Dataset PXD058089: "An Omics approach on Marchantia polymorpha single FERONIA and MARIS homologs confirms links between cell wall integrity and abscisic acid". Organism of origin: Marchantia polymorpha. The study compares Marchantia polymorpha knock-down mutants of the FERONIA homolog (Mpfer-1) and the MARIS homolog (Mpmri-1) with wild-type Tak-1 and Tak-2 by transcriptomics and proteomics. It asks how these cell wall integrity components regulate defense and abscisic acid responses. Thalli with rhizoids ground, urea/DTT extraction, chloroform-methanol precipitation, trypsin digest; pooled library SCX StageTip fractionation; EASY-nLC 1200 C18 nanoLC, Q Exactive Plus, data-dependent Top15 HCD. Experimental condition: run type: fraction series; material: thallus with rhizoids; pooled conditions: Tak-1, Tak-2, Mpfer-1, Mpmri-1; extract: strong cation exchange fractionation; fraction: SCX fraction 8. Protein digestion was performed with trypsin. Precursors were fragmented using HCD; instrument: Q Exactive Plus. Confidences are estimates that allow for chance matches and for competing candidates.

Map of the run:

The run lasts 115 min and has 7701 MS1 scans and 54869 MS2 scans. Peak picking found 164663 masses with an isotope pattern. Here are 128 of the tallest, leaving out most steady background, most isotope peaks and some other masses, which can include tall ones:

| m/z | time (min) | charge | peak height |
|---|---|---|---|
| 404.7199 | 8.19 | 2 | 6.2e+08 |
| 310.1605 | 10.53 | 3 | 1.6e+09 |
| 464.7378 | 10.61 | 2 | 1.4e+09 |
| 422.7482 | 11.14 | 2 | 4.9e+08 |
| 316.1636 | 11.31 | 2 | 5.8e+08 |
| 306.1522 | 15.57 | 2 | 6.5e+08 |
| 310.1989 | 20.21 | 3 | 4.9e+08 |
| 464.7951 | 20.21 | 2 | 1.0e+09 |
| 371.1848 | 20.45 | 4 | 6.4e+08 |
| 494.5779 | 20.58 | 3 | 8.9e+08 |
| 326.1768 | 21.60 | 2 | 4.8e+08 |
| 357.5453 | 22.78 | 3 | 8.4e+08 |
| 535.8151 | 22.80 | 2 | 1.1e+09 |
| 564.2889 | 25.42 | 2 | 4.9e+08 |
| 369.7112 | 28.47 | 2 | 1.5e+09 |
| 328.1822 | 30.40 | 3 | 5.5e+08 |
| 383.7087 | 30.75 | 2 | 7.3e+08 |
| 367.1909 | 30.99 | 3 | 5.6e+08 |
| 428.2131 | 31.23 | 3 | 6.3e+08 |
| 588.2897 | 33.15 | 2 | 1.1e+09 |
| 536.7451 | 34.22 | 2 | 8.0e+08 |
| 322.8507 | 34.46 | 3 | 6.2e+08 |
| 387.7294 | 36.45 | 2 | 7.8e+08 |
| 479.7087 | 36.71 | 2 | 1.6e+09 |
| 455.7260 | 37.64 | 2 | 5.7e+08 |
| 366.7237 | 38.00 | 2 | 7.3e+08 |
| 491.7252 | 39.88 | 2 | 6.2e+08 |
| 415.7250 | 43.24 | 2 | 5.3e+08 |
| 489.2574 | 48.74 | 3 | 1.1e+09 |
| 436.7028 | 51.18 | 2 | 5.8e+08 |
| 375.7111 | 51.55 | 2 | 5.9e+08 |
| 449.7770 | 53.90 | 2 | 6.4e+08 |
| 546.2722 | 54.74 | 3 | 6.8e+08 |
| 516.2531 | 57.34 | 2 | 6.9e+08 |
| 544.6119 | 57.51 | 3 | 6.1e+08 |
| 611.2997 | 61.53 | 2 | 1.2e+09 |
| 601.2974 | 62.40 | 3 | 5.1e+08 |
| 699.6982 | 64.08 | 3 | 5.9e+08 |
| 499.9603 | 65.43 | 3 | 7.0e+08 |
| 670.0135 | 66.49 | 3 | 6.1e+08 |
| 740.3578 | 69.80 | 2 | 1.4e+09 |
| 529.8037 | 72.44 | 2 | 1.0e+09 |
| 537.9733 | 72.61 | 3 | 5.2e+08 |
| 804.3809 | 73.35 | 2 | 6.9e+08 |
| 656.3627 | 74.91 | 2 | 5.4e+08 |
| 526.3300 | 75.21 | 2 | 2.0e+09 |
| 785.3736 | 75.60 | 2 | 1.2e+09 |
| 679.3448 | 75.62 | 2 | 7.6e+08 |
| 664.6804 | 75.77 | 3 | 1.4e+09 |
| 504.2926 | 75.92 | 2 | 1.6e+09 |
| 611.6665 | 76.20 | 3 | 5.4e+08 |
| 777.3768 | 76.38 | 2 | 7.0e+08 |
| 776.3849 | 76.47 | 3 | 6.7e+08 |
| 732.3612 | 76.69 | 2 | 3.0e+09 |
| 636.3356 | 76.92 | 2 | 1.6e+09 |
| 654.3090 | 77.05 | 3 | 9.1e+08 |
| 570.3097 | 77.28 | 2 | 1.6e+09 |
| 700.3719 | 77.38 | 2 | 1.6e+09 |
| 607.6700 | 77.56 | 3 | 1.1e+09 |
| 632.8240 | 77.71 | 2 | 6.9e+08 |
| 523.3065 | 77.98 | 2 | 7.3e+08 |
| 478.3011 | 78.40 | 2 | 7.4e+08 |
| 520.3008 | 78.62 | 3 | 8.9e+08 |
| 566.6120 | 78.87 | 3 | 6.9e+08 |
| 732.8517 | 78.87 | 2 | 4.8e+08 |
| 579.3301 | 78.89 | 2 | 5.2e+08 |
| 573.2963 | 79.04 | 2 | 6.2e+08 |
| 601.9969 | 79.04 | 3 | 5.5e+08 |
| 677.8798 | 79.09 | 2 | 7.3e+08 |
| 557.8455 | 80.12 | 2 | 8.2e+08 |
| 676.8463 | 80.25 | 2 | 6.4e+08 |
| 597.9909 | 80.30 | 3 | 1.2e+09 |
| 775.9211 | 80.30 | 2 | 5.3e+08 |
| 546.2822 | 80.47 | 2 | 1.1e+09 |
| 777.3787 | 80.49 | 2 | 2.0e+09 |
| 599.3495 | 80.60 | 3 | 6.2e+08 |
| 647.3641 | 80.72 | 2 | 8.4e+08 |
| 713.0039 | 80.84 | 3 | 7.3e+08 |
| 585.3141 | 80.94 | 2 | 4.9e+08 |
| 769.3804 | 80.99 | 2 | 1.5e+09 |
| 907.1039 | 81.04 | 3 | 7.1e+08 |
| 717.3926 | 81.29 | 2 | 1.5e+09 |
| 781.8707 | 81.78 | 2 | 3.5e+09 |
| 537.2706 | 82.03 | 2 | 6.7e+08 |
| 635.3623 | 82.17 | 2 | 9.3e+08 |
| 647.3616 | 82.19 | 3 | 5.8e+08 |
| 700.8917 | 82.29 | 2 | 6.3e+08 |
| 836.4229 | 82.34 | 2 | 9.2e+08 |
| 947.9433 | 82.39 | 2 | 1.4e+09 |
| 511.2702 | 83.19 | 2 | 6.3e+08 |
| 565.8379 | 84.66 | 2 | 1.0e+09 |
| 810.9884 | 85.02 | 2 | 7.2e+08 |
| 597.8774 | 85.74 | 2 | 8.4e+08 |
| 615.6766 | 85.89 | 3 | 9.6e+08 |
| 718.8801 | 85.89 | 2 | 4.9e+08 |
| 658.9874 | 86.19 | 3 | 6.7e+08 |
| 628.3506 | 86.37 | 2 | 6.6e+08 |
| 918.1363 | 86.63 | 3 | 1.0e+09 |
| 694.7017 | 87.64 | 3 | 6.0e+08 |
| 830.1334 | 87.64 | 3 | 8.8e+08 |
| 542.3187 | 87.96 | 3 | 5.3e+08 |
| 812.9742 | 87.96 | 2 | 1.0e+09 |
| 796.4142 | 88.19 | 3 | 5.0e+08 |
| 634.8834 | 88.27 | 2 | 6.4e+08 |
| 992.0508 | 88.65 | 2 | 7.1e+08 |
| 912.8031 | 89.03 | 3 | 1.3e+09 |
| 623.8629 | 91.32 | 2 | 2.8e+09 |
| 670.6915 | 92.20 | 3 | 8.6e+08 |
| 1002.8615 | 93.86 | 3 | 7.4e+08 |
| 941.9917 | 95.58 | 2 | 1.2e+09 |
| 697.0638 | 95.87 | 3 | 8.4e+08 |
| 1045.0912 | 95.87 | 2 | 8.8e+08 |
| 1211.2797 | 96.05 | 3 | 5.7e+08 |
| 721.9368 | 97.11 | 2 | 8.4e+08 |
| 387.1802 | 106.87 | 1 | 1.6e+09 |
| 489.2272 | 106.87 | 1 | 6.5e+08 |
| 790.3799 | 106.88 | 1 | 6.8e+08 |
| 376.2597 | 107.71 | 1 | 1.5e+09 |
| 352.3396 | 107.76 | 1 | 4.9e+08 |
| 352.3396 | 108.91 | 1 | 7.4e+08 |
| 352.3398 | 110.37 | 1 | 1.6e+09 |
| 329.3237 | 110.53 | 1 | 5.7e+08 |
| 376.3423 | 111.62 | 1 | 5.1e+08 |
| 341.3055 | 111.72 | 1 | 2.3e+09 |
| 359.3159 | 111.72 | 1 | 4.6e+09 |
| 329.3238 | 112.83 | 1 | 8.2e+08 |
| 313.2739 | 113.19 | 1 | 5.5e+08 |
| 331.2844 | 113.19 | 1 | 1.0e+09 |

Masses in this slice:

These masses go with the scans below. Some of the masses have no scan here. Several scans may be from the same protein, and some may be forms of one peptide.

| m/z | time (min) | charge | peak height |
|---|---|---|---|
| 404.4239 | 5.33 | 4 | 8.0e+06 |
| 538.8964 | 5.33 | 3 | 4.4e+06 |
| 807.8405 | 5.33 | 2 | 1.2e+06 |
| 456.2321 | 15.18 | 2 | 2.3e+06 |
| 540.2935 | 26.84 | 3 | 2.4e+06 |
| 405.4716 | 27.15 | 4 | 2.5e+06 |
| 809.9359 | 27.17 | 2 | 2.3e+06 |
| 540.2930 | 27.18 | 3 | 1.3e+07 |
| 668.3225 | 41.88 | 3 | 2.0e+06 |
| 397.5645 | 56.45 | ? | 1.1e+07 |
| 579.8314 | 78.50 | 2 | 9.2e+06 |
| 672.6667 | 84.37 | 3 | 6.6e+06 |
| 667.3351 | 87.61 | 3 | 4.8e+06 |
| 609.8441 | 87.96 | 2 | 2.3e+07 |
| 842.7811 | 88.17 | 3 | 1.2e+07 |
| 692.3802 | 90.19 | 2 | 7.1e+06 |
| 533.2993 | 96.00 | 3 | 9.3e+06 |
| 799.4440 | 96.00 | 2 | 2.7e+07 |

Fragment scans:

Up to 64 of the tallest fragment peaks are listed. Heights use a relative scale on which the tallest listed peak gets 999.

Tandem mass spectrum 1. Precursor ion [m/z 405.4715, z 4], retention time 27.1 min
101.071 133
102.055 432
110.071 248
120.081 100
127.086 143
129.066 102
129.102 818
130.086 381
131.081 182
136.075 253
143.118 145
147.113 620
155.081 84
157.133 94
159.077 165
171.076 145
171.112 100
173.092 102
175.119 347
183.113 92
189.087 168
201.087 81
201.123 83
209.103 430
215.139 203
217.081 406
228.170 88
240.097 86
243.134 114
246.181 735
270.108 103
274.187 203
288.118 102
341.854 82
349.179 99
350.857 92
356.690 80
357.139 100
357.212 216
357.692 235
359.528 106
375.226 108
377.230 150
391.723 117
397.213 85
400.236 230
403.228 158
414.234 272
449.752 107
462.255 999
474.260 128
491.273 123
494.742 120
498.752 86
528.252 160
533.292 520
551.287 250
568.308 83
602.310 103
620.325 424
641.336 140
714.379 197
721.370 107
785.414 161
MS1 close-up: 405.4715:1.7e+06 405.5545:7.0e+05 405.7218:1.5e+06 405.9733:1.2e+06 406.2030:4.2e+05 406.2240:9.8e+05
ID: KKAEQELATSASEVK - near certain
Peaks accounted for:
  101.071 imm Q
  102.055 imm E
  129.102 b2++
  130.086 y1-NH3
  131.081 internal-SA-CO
  147.113 y1
  155.081 internal-AT-H2O
  159.077 internal-SA
  171.076 internal-TS-H2O
  173.092 internal-AT
  189.087 internal-TS
  201.087 internal-AE
  215.139 internal-EL-CO
  217.081 internal-SE
  228.170 y2-H2O
  243.134 internal-EL
  246.181 y2
  270.108 internal-ASE-H2O
  288.118 internal-ASE
  349.179 b6-NH3++
  357.212 y3-H2O
  357.692 b6++
  375.226 y3
  414.234 b7++
  449.752 b8++
  462.255 y4
  491.273 b9-H2O++
  533.292 y5
  568.308 b5-NH3
  602.310 y6-H2O
  620.325 y6
  714.379 b6
  721.370 y7

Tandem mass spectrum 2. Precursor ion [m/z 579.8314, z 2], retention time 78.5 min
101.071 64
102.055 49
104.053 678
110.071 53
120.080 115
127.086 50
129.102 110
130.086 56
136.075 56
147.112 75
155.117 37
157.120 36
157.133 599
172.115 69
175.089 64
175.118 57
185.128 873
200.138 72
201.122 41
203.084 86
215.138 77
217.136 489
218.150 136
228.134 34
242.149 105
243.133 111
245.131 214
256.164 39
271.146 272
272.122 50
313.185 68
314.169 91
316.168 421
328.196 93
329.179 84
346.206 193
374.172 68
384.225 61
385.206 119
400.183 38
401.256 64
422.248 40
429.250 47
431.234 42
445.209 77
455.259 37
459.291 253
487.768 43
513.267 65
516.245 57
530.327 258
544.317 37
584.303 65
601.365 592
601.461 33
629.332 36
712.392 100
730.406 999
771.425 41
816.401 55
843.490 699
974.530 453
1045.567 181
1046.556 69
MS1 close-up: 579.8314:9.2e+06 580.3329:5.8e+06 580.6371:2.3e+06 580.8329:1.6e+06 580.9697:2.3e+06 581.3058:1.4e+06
ID: LAMLEAALQAK - near certain
Peaks accounted for:
  101.071 imm Q
  102.055 imm E
  104.053 imm M
  129.102 y1-H2O
  130.086 y1-NH3
  147.112 y1
  157.133 a2
  175.089 internal-AM-CO
  185.128 b2
  200.138 y2-H2O
  201.122 y2-NH3
  203.084 internal-AM
  215.138 internal-LE-CO
  217.136 internal-ML-CO
  218.150 y2
  242.149 internal-LQ
  243.133 internal-LE
  245.131 internal-ML
  256.164 internal-AAL
  272.122 internal-EAA
  313.185 internal-ALQ
  314.169 internal-LEA
  316.168 b3
  328.196 y3-H2O
  329.179 y3-NH3
  346.206 y3
  374.172 internal-MLE
  384.225 internal-AALQ
  385.206 internal-LEAA
  401.256 a4
  422.248 y8++
  429.250 b4
  445.209 internal-AMLE
  459.291 y4
  487.768 y9++
  530.327 y5
  601.365 y6
  629.332 b6
  712.392 y7-H2O
  730.406 y7
  843.490 y8
  974.530 y9
  1045.567 y10

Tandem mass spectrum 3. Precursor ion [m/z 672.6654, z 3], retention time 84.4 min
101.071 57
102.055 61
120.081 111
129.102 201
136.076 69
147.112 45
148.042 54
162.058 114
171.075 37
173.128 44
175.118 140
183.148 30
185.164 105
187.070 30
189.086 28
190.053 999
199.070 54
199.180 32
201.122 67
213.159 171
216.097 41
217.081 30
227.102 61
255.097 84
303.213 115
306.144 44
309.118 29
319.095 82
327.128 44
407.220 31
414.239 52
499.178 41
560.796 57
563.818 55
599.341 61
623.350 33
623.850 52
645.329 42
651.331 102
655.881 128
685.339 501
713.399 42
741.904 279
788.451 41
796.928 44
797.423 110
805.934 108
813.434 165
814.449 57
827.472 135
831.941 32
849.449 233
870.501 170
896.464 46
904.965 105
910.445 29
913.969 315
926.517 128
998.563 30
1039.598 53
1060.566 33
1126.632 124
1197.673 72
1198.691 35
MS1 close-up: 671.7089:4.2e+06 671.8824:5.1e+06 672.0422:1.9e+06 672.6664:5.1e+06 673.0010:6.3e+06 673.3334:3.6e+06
ID: [Acetyl]-M[Oxidation]ESQGDLASLLKPFHER - near certain
Peaks accounted for:
  101.071 imm Q
  102.055 imm E
  120.081 imm F
  162.058 a1
  173.128 internal-SL-CO
  175.118 y1
  189.086 internal-ES-CO
  190.053 b1
  199.070 internal-ES-H2O
  201.122 internal-SL
  216.097 internal-SQ
  217.081 internal-ES
  255.097 b2-CH4SO
  319.095 b2
  407.220 y6++
  563.818 y9++
  599.341 y10++
  651.331 p-CH4SO+++
  655.881 y11++
  685.339 y5
  713.399 y12++
  741.904 y13++
  796.928 y14-H2O++
  797.423 y14-NH3++
  805.934 y14++
  813.434 y6
  849.449 y15++
  904.965 y16-H2O++
  913.969 y16++
  926.517 y7
  1039.598 y8
  1126.632 y9
  1197.673 y10

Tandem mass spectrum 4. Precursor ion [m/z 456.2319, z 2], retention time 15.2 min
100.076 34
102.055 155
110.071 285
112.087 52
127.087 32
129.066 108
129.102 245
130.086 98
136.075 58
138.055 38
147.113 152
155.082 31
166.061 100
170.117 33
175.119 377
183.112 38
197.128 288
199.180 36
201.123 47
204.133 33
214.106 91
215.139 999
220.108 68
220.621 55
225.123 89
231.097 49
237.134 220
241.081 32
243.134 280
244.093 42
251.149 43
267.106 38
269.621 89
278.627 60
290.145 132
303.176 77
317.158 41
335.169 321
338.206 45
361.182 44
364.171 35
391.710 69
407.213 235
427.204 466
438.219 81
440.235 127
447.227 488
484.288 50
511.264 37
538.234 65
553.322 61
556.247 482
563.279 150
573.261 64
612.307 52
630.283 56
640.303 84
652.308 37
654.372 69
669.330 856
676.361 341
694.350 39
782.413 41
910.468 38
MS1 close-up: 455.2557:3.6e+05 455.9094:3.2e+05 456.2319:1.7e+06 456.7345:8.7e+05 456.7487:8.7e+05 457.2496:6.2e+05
ID: EILEHDR - near certain
Peaks accounted for:
  102.055 a1
  110.071 imm H
  112.087 imm R-NH3
  175.119 y1
  215.139 a2
  225.123 b2-H2O
  243.134 b2
  267.106 internal-EH
  269.621 y4-H2O++
  278.627 y4++
  290.145 y2
  335.169 y5++
  338.206 b3-H2O
  391.710 y6++
  427.204 y3
  447.227 p-H2O++
  538.234 y4-H2O
  556.247 y4
  652.308 y5-NH3
  669.330 y5
  782.413 y6

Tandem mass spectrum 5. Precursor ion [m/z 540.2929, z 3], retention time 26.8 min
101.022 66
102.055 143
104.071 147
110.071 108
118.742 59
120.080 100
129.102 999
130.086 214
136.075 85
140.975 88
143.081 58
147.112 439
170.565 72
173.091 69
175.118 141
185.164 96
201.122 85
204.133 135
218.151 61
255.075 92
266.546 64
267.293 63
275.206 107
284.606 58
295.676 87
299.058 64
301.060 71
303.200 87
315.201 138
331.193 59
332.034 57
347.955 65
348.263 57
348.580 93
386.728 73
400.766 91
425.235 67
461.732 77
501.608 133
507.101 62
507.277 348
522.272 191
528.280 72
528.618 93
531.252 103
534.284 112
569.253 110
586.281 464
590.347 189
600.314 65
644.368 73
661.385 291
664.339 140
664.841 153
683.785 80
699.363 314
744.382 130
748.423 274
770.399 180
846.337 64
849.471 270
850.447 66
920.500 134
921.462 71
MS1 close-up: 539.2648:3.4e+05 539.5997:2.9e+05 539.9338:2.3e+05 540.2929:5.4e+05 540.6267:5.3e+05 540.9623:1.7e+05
ID: KAEQELATSASEVKK - near certain
Peaks accounted for:
  102.055 imm E
  129.102 y1-H2O
  130.086 y1-NH3
  147.112 y1
  275.206 y2
  295.676 y5++
  331.193 y6++
  425.235 y8++
  534.284 p-H2O+++
  569.253 b5-NH3
  586.281 b5
  590.347 y5
  661.385 y6
  699.363 b6
  748.423 y7
  770.399 b7
  849.471 y8
  920.500 y9

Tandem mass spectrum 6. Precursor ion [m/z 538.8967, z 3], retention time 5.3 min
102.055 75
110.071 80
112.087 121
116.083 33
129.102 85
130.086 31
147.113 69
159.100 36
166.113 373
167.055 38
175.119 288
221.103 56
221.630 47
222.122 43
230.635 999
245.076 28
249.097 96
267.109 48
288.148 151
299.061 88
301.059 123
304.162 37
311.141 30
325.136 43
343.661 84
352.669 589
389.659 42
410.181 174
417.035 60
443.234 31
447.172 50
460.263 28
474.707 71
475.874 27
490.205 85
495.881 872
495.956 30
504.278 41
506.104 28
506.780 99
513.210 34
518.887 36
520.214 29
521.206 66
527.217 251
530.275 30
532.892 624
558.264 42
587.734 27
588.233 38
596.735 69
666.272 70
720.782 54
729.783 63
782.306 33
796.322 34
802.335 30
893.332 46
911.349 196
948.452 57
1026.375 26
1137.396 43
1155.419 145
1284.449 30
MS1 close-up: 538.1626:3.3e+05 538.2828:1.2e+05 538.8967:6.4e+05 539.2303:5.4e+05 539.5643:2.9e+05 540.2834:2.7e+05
ID: EHRDEEDEDERR - near certain
Peaks accounted for:
  102.055 a1
  110.071 imm H
  112.087 imm R-NH3
  166.113 y2++
  175.119 y1
  221.630 y3-H2O++
  222.122 y3-NH3++
  230.635 y3++
  245.076 internal-DE
  249.097 b2-H2O
  267.109 b2
  288.148 y4++
  325.136 b5-H2O++
  343.661 y5-H2O++
  352.669 y5++
  389.659 b6-H2O++
  410.181 y6++
  443.234 y3-NH3
  447.172 b7-H2O++
  460.263 y3
  474.707 y7++
  495.881 y11+++
  521.206 b4-NH3
  532.892 p-H2O+++
  558.264 y4-NH3
  587.734 y9-H2O++
  588.233 y9-H2O++ M+1
  596.735 y9++
  666.272 y10-NH3++
  720.782 b11++
  796.322 b6
  802.335 y6-NH3
  893.332 b7-H2O
  911.349 b7
  1137.396 b9-H2O
  1155.419 b9
  1284.449 b10

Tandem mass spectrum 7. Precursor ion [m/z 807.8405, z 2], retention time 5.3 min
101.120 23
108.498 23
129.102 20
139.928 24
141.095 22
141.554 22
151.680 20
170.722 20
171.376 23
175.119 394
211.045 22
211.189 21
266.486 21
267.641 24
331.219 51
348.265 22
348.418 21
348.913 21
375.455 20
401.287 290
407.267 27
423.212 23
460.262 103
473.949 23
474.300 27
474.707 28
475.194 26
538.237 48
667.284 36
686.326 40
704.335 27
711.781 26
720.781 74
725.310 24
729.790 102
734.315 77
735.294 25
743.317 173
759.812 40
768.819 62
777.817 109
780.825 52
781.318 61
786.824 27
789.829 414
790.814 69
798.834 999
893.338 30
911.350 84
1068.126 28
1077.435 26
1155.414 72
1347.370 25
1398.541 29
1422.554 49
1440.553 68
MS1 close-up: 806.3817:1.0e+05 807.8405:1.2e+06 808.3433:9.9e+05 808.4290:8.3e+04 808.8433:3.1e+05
Same neutral mass as scan 6, at another charge and at about the same time. The peaks in common include scan 6's b7, b9, b11++, y1, y3 and y7++.
ID: EHRDEEDEDERR - near certain
Peaks accounted for:
  175.119 y1
  331.219 y2
  423.212 b3
  460.262 y3
  474.707 y7++
  538.237 b4
  667.284 b5
  686.326 y5-H2O
  704.335 y5
  711.781 b11-H2O++
  720.781 b11++
  734.315 y11-H2O++
  743.317 y11++
  798.834 p-H2O++
  893.338 b7-H2O
  911.350 b7
  1077.435 y8
  1155.414 b9
  1422.554 b11-H2O
  1440.553 b11

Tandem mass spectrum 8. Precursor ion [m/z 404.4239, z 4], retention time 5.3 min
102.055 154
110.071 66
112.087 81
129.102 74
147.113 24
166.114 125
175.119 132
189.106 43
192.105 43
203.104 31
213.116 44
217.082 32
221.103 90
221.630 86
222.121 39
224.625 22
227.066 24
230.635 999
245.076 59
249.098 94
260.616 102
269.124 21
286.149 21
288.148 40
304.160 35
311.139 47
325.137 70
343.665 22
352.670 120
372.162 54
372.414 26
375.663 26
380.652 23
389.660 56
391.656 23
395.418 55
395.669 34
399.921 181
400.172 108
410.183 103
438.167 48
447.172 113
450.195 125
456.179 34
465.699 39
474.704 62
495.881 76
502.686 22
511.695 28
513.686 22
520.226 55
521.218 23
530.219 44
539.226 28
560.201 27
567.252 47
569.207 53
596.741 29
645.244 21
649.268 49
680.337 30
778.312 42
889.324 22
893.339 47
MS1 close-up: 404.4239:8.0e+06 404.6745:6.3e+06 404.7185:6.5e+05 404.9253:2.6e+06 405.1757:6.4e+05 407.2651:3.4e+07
The same neutral mass as scan 6, at another charge and at about the same time. Recurring here: scan 6's y2++, y3++, y4++, y5++, y6++, y7++, y9++ and y11+++.
ID: EHRDEEDEDERR - near certain
Peaks accounted for:
  102.055 a1
  110.071 imm H
  112.087 imm R-NH3
  166.114 y2++
  175.119 y1
  203.104 b3-H2O++
  217.082 internal-DE-CO
  221.630 y3-H2O++
  222.121 y3-NH3++
  227.066 internal-DE-H2O
  230.635 y3++
  245.076 internal-DE
  249.098 b2-H2O
  260.616 b4-H2O++
  286.149 internal-ER
  288.148 y4++
  325.137 b5-H2O++
  343.665 y5-H2O++
  352.670 y5++
  372.162 y11++++
  372.414 y11++++ M+1
  389.660 b6-H2O++
  399.921 p-H2O++++
  400.172 p-NH3++++
  410.183 y6++
  447.172 b7-H2O++
  450.195 y10+++
  456.179 b7++
  465.699 y7-H2O++
  474.704 y7++
  495.881 y11+++
  511.695 b8-H2O++
  520.226 b4-H2O
  530.219 y8-H2O++
  539.226 y8++
  569.207 b9-H2O++
  596.741 y9++
  649.268 b5-H2O
  778.312 b6-H2O
  893.339 b7-H2O

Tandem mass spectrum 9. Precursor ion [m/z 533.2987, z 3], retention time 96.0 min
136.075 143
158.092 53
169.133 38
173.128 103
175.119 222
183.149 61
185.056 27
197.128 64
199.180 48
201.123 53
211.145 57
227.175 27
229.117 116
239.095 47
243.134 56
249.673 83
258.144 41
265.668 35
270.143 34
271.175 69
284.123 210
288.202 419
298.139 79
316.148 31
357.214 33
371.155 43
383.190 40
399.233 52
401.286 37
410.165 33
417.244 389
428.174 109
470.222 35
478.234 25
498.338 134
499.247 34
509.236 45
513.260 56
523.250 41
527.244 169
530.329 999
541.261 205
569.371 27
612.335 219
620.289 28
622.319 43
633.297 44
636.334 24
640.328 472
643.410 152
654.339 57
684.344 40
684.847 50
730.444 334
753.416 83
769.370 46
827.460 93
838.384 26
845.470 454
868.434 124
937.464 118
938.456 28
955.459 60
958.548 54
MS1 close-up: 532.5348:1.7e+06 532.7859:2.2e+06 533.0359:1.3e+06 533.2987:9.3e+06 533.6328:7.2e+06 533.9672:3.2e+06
ID: VPADSGIIDSLLELR - near certain
Peaks accounted for:
  158.092 y1-NH3
  169.133 a2
  173.128 internal-SL-CO
  175.119 y1
  197.128 b2
  199.180 internal-II-CO
  201.123 internal-SL
  227.175 internal-II
  229.117 internal-ID
  243.134 internal-LE
  258.144 internal-SGI
  265.668 y4++
  271.175 y2-NH3
  284.123 internal-PAD
  288.202 y2
  298.139 internal-IDS-H2O
  316.148 internal-IDS
  357.214 y6-NH3++
  371.155 internal-PADS
  383.190 b4
  399.233 y3-H2O
  417.244 y3
  428.174 internal-PADSG
  470.222 b5
  499.247 a6
  509.236 b6-H2O
  527.244 b6
  530.329 y4
  541.261 internal-PADSGI
  612.335 a7
  622.319 b7-H2O
  640.328 b7
  643.410 y5
  730.444 y6
  753.416 b8
  827.460 y7-H2O
  845.470 y7
  868.434 b9
  937.464 b10-H2O
  955.459 b10
  958.548 y8

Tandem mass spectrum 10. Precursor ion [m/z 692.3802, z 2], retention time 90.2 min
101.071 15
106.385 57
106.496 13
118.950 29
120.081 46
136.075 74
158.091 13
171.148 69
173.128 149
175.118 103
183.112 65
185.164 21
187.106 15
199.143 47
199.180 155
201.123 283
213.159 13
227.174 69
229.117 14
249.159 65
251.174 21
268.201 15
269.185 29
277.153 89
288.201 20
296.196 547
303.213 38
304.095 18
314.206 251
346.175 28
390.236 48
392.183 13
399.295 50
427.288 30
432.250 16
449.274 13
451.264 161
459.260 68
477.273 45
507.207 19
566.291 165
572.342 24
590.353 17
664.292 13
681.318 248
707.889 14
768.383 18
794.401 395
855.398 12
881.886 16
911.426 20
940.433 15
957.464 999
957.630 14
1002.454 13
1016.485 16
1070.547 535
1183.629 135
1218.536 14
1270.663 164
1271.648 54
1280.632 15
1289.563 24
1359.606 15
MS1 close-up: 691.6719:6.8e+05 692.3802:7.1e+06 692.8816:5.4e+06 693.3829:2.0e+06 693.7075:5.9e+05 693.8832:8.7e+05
ID: ISIIYLDDYLR - near certain
Peaks accounted for:
  136.075 imm Y
  158.091 y1-NH3
  173.128 a2
  175.118 y1
  183.112 b2-H2O
  199.180 internal-II-CO
  201.123 b2
  227.174 internal-II
  229.117 internal-LD
  249.159 internal-IY-CO
  277.153 internal-IY
  288.201 y2
  296.196 b3-H2O
  314.206 b3
  390.236 internal-IIY
  392.183 internal-YLD
  399.295 a4
  427.288 b4
  451.264 y3
  477.273 internal-SIIY
  507.207 internal-YLDD
  566.291 y4
  572.342 b5-H2O
  590.353 b5
  664.292 y5-NH3
  681.318 y5
  794.401 y6
  940.433 y7-NH3
  957.464 y7
  1070.547 y8
  1183.629 y9
  1270.663 y10

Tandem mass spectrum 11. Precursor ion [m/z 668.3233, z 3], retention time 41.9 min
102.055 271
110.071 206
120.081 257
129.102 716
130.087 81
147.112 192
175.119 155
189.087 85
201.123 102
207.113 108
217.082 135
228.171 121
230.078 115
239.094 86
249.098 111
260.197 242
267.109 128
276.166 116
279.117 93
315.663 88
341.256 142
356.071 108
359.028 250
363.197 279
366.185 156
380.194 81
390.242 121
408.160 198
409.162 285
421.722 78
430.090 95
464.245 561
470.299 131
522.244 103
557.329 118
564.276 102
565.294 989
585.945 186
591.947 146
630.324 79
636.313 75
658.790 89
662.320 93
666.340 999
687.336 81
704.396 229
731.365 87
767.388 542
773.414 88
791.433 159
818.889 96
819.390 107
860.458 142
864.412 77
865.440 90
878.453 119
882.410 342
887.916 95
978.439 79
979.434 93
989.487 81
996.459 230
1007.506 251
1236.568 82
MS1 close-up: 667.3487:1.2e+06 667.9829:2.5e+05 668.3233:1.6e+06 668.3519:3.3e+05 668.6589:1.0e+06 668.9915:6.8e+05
ID: KVLESFSSENDTTTTSTR - near certain
Peaks accounted for:
  102.055 imm E
  120.081 imm F
  175.119 y1
  189.087 internal-TS
  217.082 internal-ES
  228.171 b2
  230.078 internal-ND
  276.166 y2
  341.256 b3
  363.197 y3
  464.245 y4
  470.299 b4
  557.329 b5
  565.294 y5
  662.320 p-H2O+++
  666.340 y6
  704.396 b6
  767.388 y7
  773.414 b7-H2O
  791.433 b7
  860.458 b8-H2O
  864.412 b16++
  878.453 b8
  882.410 y8
  978.439 y9-H2O
  979.434 y9-NH3
  989.487 b9-H2O
  996.459 y9
  1007.506 b9
  1236.568 b11

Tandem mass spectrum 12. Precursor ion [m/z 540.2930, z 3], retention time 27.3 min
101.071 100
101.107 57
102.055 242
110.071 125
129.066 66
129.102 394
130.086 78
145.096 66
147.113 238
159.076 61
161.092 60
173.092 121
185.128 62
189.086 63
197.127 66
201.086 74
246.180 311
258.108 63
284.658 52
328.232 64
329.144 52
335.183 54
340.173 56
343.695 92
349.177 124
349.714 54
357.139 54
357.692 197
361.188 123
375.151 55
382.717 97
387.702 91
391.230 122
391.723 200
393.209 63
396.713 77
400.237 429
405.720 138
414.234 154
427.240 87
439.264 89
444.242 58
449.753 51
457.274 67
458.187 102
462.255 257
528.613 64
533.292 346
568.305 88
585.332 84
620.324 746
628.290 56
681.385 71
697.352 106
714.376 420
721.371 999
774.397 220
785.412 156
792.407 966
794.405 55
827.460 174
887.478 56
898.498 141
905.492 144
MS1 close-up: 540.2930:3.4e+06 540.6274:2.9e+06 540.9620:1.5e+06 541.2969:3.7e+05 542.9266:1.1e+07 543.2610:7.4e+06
Same neutral mass as scan 1, at another charge and at about the same time. Recurring here: scan 1's b7++, b8++, y1, y2, y4, y5, y6 and y7.
ID: KKAEQELATSASEVK - near certain
Peaks accounted for:
  101.071 imm Q
  101.107 a1
  102.055 imm E
  129.102 b2++
  130.086 y1-NH3
  145.096 internal-AT-CO
  147.113 y1
  159.076 internal-SA
  161.092 internal-TS-CO
  173.092 internal-AT
  185.128 internal-LA
  189.086 internal-TS
  201.086 internal-AE
  246.180 y2
  258.108 internal-EQ
  284.658 b5-NH3++
  328.232 b3
  329.144 internal-AEQ
  349.177 b6-NH3++
  357.692 b6++
  361.188 y7++
  375.151 internal-SASE
  387.702 y8-H2O++
  405.720 b7-NH3++
  414.234 b7++
  439.264 b4-H2O
  444.242 y4-H2O
  449.753 b8++
  457.274 b4
  458.187 internal-AEQE
  462.255 y4
  533.292 y5
  568.305 b5-NH3
  585.332 b5
  620.324 y6
  697.352 b6-NH3
  714.376 b6
  721.371 y7
  774.397 y8-H2O
  792.407 y8
  827.460 b7
  887.478 y9-H2O
  898.498 b8
  905.492 y9

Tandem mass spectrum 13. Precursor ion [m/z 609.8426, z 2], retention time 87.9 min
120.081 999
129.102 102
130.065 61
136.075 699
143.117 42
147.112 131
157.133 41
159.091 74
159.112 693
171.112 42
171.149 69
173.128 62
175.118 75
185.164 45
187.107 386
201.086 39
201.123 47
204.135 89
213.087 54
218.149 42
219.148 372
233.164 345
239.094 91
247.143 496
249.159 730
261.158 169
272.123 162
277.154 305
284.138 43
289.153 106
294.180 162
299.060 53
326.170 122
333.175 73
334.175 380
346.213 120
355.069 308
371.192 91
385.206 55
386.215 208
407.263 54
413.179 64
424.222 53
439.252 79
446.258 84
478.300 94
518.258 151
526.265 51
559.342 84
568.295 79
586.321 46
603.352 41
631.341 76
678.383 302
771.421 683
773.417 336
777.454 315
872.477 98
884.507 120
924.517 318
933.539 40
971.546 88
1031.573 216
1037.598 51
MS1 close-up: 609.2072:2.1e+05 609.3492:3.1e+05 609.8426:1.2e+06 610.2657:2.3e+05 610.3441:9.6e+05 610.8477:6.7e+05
ID: no confident match

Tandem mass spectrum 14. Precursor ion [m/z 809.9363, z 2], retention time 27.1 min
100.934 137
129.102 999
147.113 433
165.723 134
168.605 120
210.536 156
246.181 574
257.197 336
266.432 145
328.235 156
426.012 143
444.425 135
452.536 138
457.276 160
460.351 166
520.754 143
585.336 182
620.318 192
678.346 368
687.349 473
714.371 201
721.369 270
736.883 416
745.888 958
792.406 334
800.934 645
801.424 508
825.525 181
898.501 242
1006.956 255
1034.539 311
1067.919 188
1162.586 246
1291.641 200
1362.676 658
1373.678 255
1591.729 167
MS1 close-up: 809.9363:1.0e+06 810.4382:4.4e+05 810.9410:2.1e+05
Same neutral mass as scan 12, at another charge and at about the same time. The peaks in common include scan 12's b5, b6, b8, y1, y2, y6, y7 and y8.
ID: KKAEQELATSASEVK - near certain
Peaks accounted for:
  129.102 y1-H2O
  147.113 y1
  246.181 y2
  257.197 b2
  328.235 b3
  457.276 b4
  585.336 b5
  620.318 y6
  678.346 b13-H2O++
  687.349 b13++
  714.371 b6
  721.369 y7
  736.883 b14++
  745.888 y14++
  792.406 y8
  800.934 p-H2O++
  801.424 p-NH3++
  898.501 b8
  1034.539 y10
  1162.586 y11
  1291.641 y12
  1362.676 y13
  1373.678 b13

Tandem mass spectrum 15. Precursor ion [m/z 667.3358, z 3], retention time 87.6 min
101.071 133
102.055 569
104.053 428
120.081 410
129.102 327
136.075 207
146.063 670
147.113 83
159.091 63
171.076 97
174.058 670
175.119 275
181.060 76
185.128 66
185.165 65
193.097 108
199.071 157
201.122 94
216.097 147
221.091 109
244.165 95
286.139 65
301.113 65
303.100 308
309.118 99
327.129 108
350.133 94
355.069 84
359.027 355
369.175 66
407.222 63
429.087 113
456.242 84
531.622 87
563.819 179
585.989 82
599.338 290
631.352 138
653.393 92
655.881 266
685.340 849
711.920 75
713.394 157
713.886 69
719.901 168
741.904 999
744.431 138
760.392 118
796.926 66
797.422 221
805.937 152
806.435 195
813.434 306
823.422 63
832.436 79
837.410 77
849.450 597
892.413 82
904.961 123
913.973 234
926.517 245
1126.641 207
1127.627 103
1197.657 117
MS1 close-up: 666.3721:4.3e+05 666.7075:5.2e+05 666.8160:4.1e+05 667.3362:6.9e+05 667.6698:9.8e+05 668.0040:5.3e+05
Compared with scan 3, the neutral mass is about 15.99 Da lighter. The peaks in common include scan 3's y9++, y10++, y11++, y12++, y13++, y14++, y15++ and y16++. Shifted by that mass: that scan's b1 to 174.058, b2 to 303.100.
ID: [Acetyl]-MESQGDLASLLKPFHER - near certain
Peaks accounted for:
  101.071 imm Q
  102.055 imm E
  104.053 imm M
  120.081 imm F
  146.063 a1
  174.058 b1
  175.119 y1
  185.128 internal-LA
  201.122 internal-SL
  216.097 internal-SQ
  286.139 internal-GDL
  301.113 internal-QGD
  303.100 b2
  407.222 y6++
  563.819 y9++
  599.338 y10++
  655.881 y11++
  685.340 y5
  713.394 y12++
  741.904 y13++
  796.926 y14-H2O++
  797.422 y14-NH3++
  805.937 y14++
  806.435 y14++ M+1
  813.434 y6
  849.450 y15++
  904.961 y16-H2O++
  913.973 y16++
  926.517 y7
  1126.641 y9

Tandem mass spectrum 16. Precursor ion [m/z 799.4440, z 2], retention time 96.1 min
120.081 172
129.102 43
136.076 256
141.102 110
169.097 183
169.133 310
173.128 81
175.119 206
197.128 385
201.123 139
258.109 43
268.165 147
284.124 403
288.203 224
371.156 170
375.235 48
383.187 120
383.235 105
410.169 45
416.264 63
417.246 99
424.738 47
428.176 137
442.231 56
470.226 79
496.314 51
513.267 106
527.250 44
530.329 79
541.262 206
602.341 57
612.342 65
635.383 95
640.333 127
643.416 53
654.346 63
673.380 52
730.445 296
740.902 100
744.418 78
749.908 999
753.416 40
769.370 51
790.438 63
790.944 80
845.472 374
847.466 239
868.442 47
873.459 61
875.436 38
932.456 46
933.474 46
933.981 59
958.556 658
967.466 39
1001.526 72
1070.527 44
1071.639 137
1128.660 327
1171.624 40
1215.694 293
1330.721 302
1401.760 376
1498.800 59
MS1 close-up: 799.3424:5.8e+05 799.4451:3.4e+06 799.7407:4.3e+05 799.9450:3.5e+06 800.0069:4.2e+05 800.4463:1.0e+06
Same neutral mass as scan 9, in a different charge state and at about the same time. The peaks in common include scan 9's y1, y2, y3, y4, y5, y6, y7 and y8.
ID: VPADSGIIDSLLELR - near certain
Peaks accounted for:
  141.102 internal-PA-CO
  169.097 internal-PA
  169.133 a2
  173.128 internal-SL-CO
  175.119 y1
  197.128 b2
  201.123 internal-SL
  268.165 b3
  284.124 internal-PAD
  288.203 y2
  371.156 internal-PADS
  417.246 y3
  428.176 internal-PADSG
  442.231 a5
  470.226 b5
  527.250 b6
  530.329 y4
  541.262 internal-PADSGI
  640.333 b7
  643.416 y5
  730.445 y6
  740.902 y14-H2O++
  749.908 y14++
  753.416 b8
  790.438 p-H2O++
  790.944 p-H2O++ M+1
  845.472 y7
  868.442 b9
  958.556 y8
  1071.639 y9
  1128.660 y10
  1215.694 y11
  1330.721 y12
  1401.760 y13
  1498.800 y14

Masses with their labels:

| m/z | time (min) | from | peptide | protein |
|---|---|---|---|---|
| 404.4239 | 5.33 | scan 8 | EHRDEEDEDERR | CWF21 domain-containing protein (A0A176VLH2) |
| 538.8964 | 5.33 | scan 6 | EHRDEEDEDERR | CWF21 domain-containing protein (A0A176VLH2) |
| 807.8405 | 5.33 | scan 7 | EHRDEEDEDERR | CWF21 domain-containing protein (A0A176VLH2) |
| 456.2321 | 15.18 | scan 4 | EILEHDR | CWF21 domain-containing protein (A0A176VLH2) |
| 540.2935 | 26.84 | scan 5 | KAEQELATSASEVKK | Uncharacterized protein (A0A176W470) |
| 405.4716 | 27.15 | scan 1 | KKAEQELATSASEVK | Uncharacterized protein (A0A176W470) |
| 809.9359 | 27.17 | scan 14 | KKAEQELATSASEVK | Uncharacterized protein (A0A176W470) |
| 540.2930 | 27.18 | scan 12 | KKAEQELATSASEVK | Uncharacterized protein (A0A176W470) |
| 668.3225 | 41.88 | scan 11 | KVLESFSSENDTTTTSTR | CWF21 domain-containing protein (A0A176VLH2) |
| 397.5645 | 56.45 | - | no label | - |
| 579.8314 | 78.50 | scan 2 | LAMLEAALQAK | Uncharacterized protein (A0A176W470) |
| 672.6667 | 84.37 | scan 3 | [Acetyl]-M[Oxidation]ESQGDLASLLKPFHER | Uncharacterized protein (A0A176W470) |
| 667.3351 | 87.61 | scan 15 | [Acetyl]-MESQGDLASLLKPFHER | Uncharacterized protein (A0A176W470) |
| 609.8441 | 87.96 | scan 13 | no label | - |
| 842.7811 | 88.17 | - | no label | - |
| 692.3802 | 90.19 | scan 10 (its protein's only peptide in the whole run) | ISIIYLDDYLR | Plastid lipid-associated protein/fibrillin conserved domain-containing protein (A0A176WCU1) (rests on one peptide) |
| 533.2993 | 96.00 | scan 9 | VPADSGIIDSLLELR | Uncharacterized protein (A0A176W470) |
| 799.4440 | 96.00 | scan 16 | VPADSGIIDSLLELR | Uncharacterized protein (A0A176W470) |

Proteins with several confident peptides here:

- Scans 1, 2, 3, 5, 9, 12, 14, 15 and 16: 5 peptides of Uncharacterized protein (AXG93_3911s1130, A0A176W470). These scans cover residues 1-17, 25-35, 40-54 and 69-84 of its 109 residues.
- Scans 4, 6, 7, 8 and 11: 3 peptides of CWF21 domain-containing protein (AXG93_517s1310, A0A176VLH2). These scans cover residues 54-60, 94-111 and 284-295 of its 398 residues.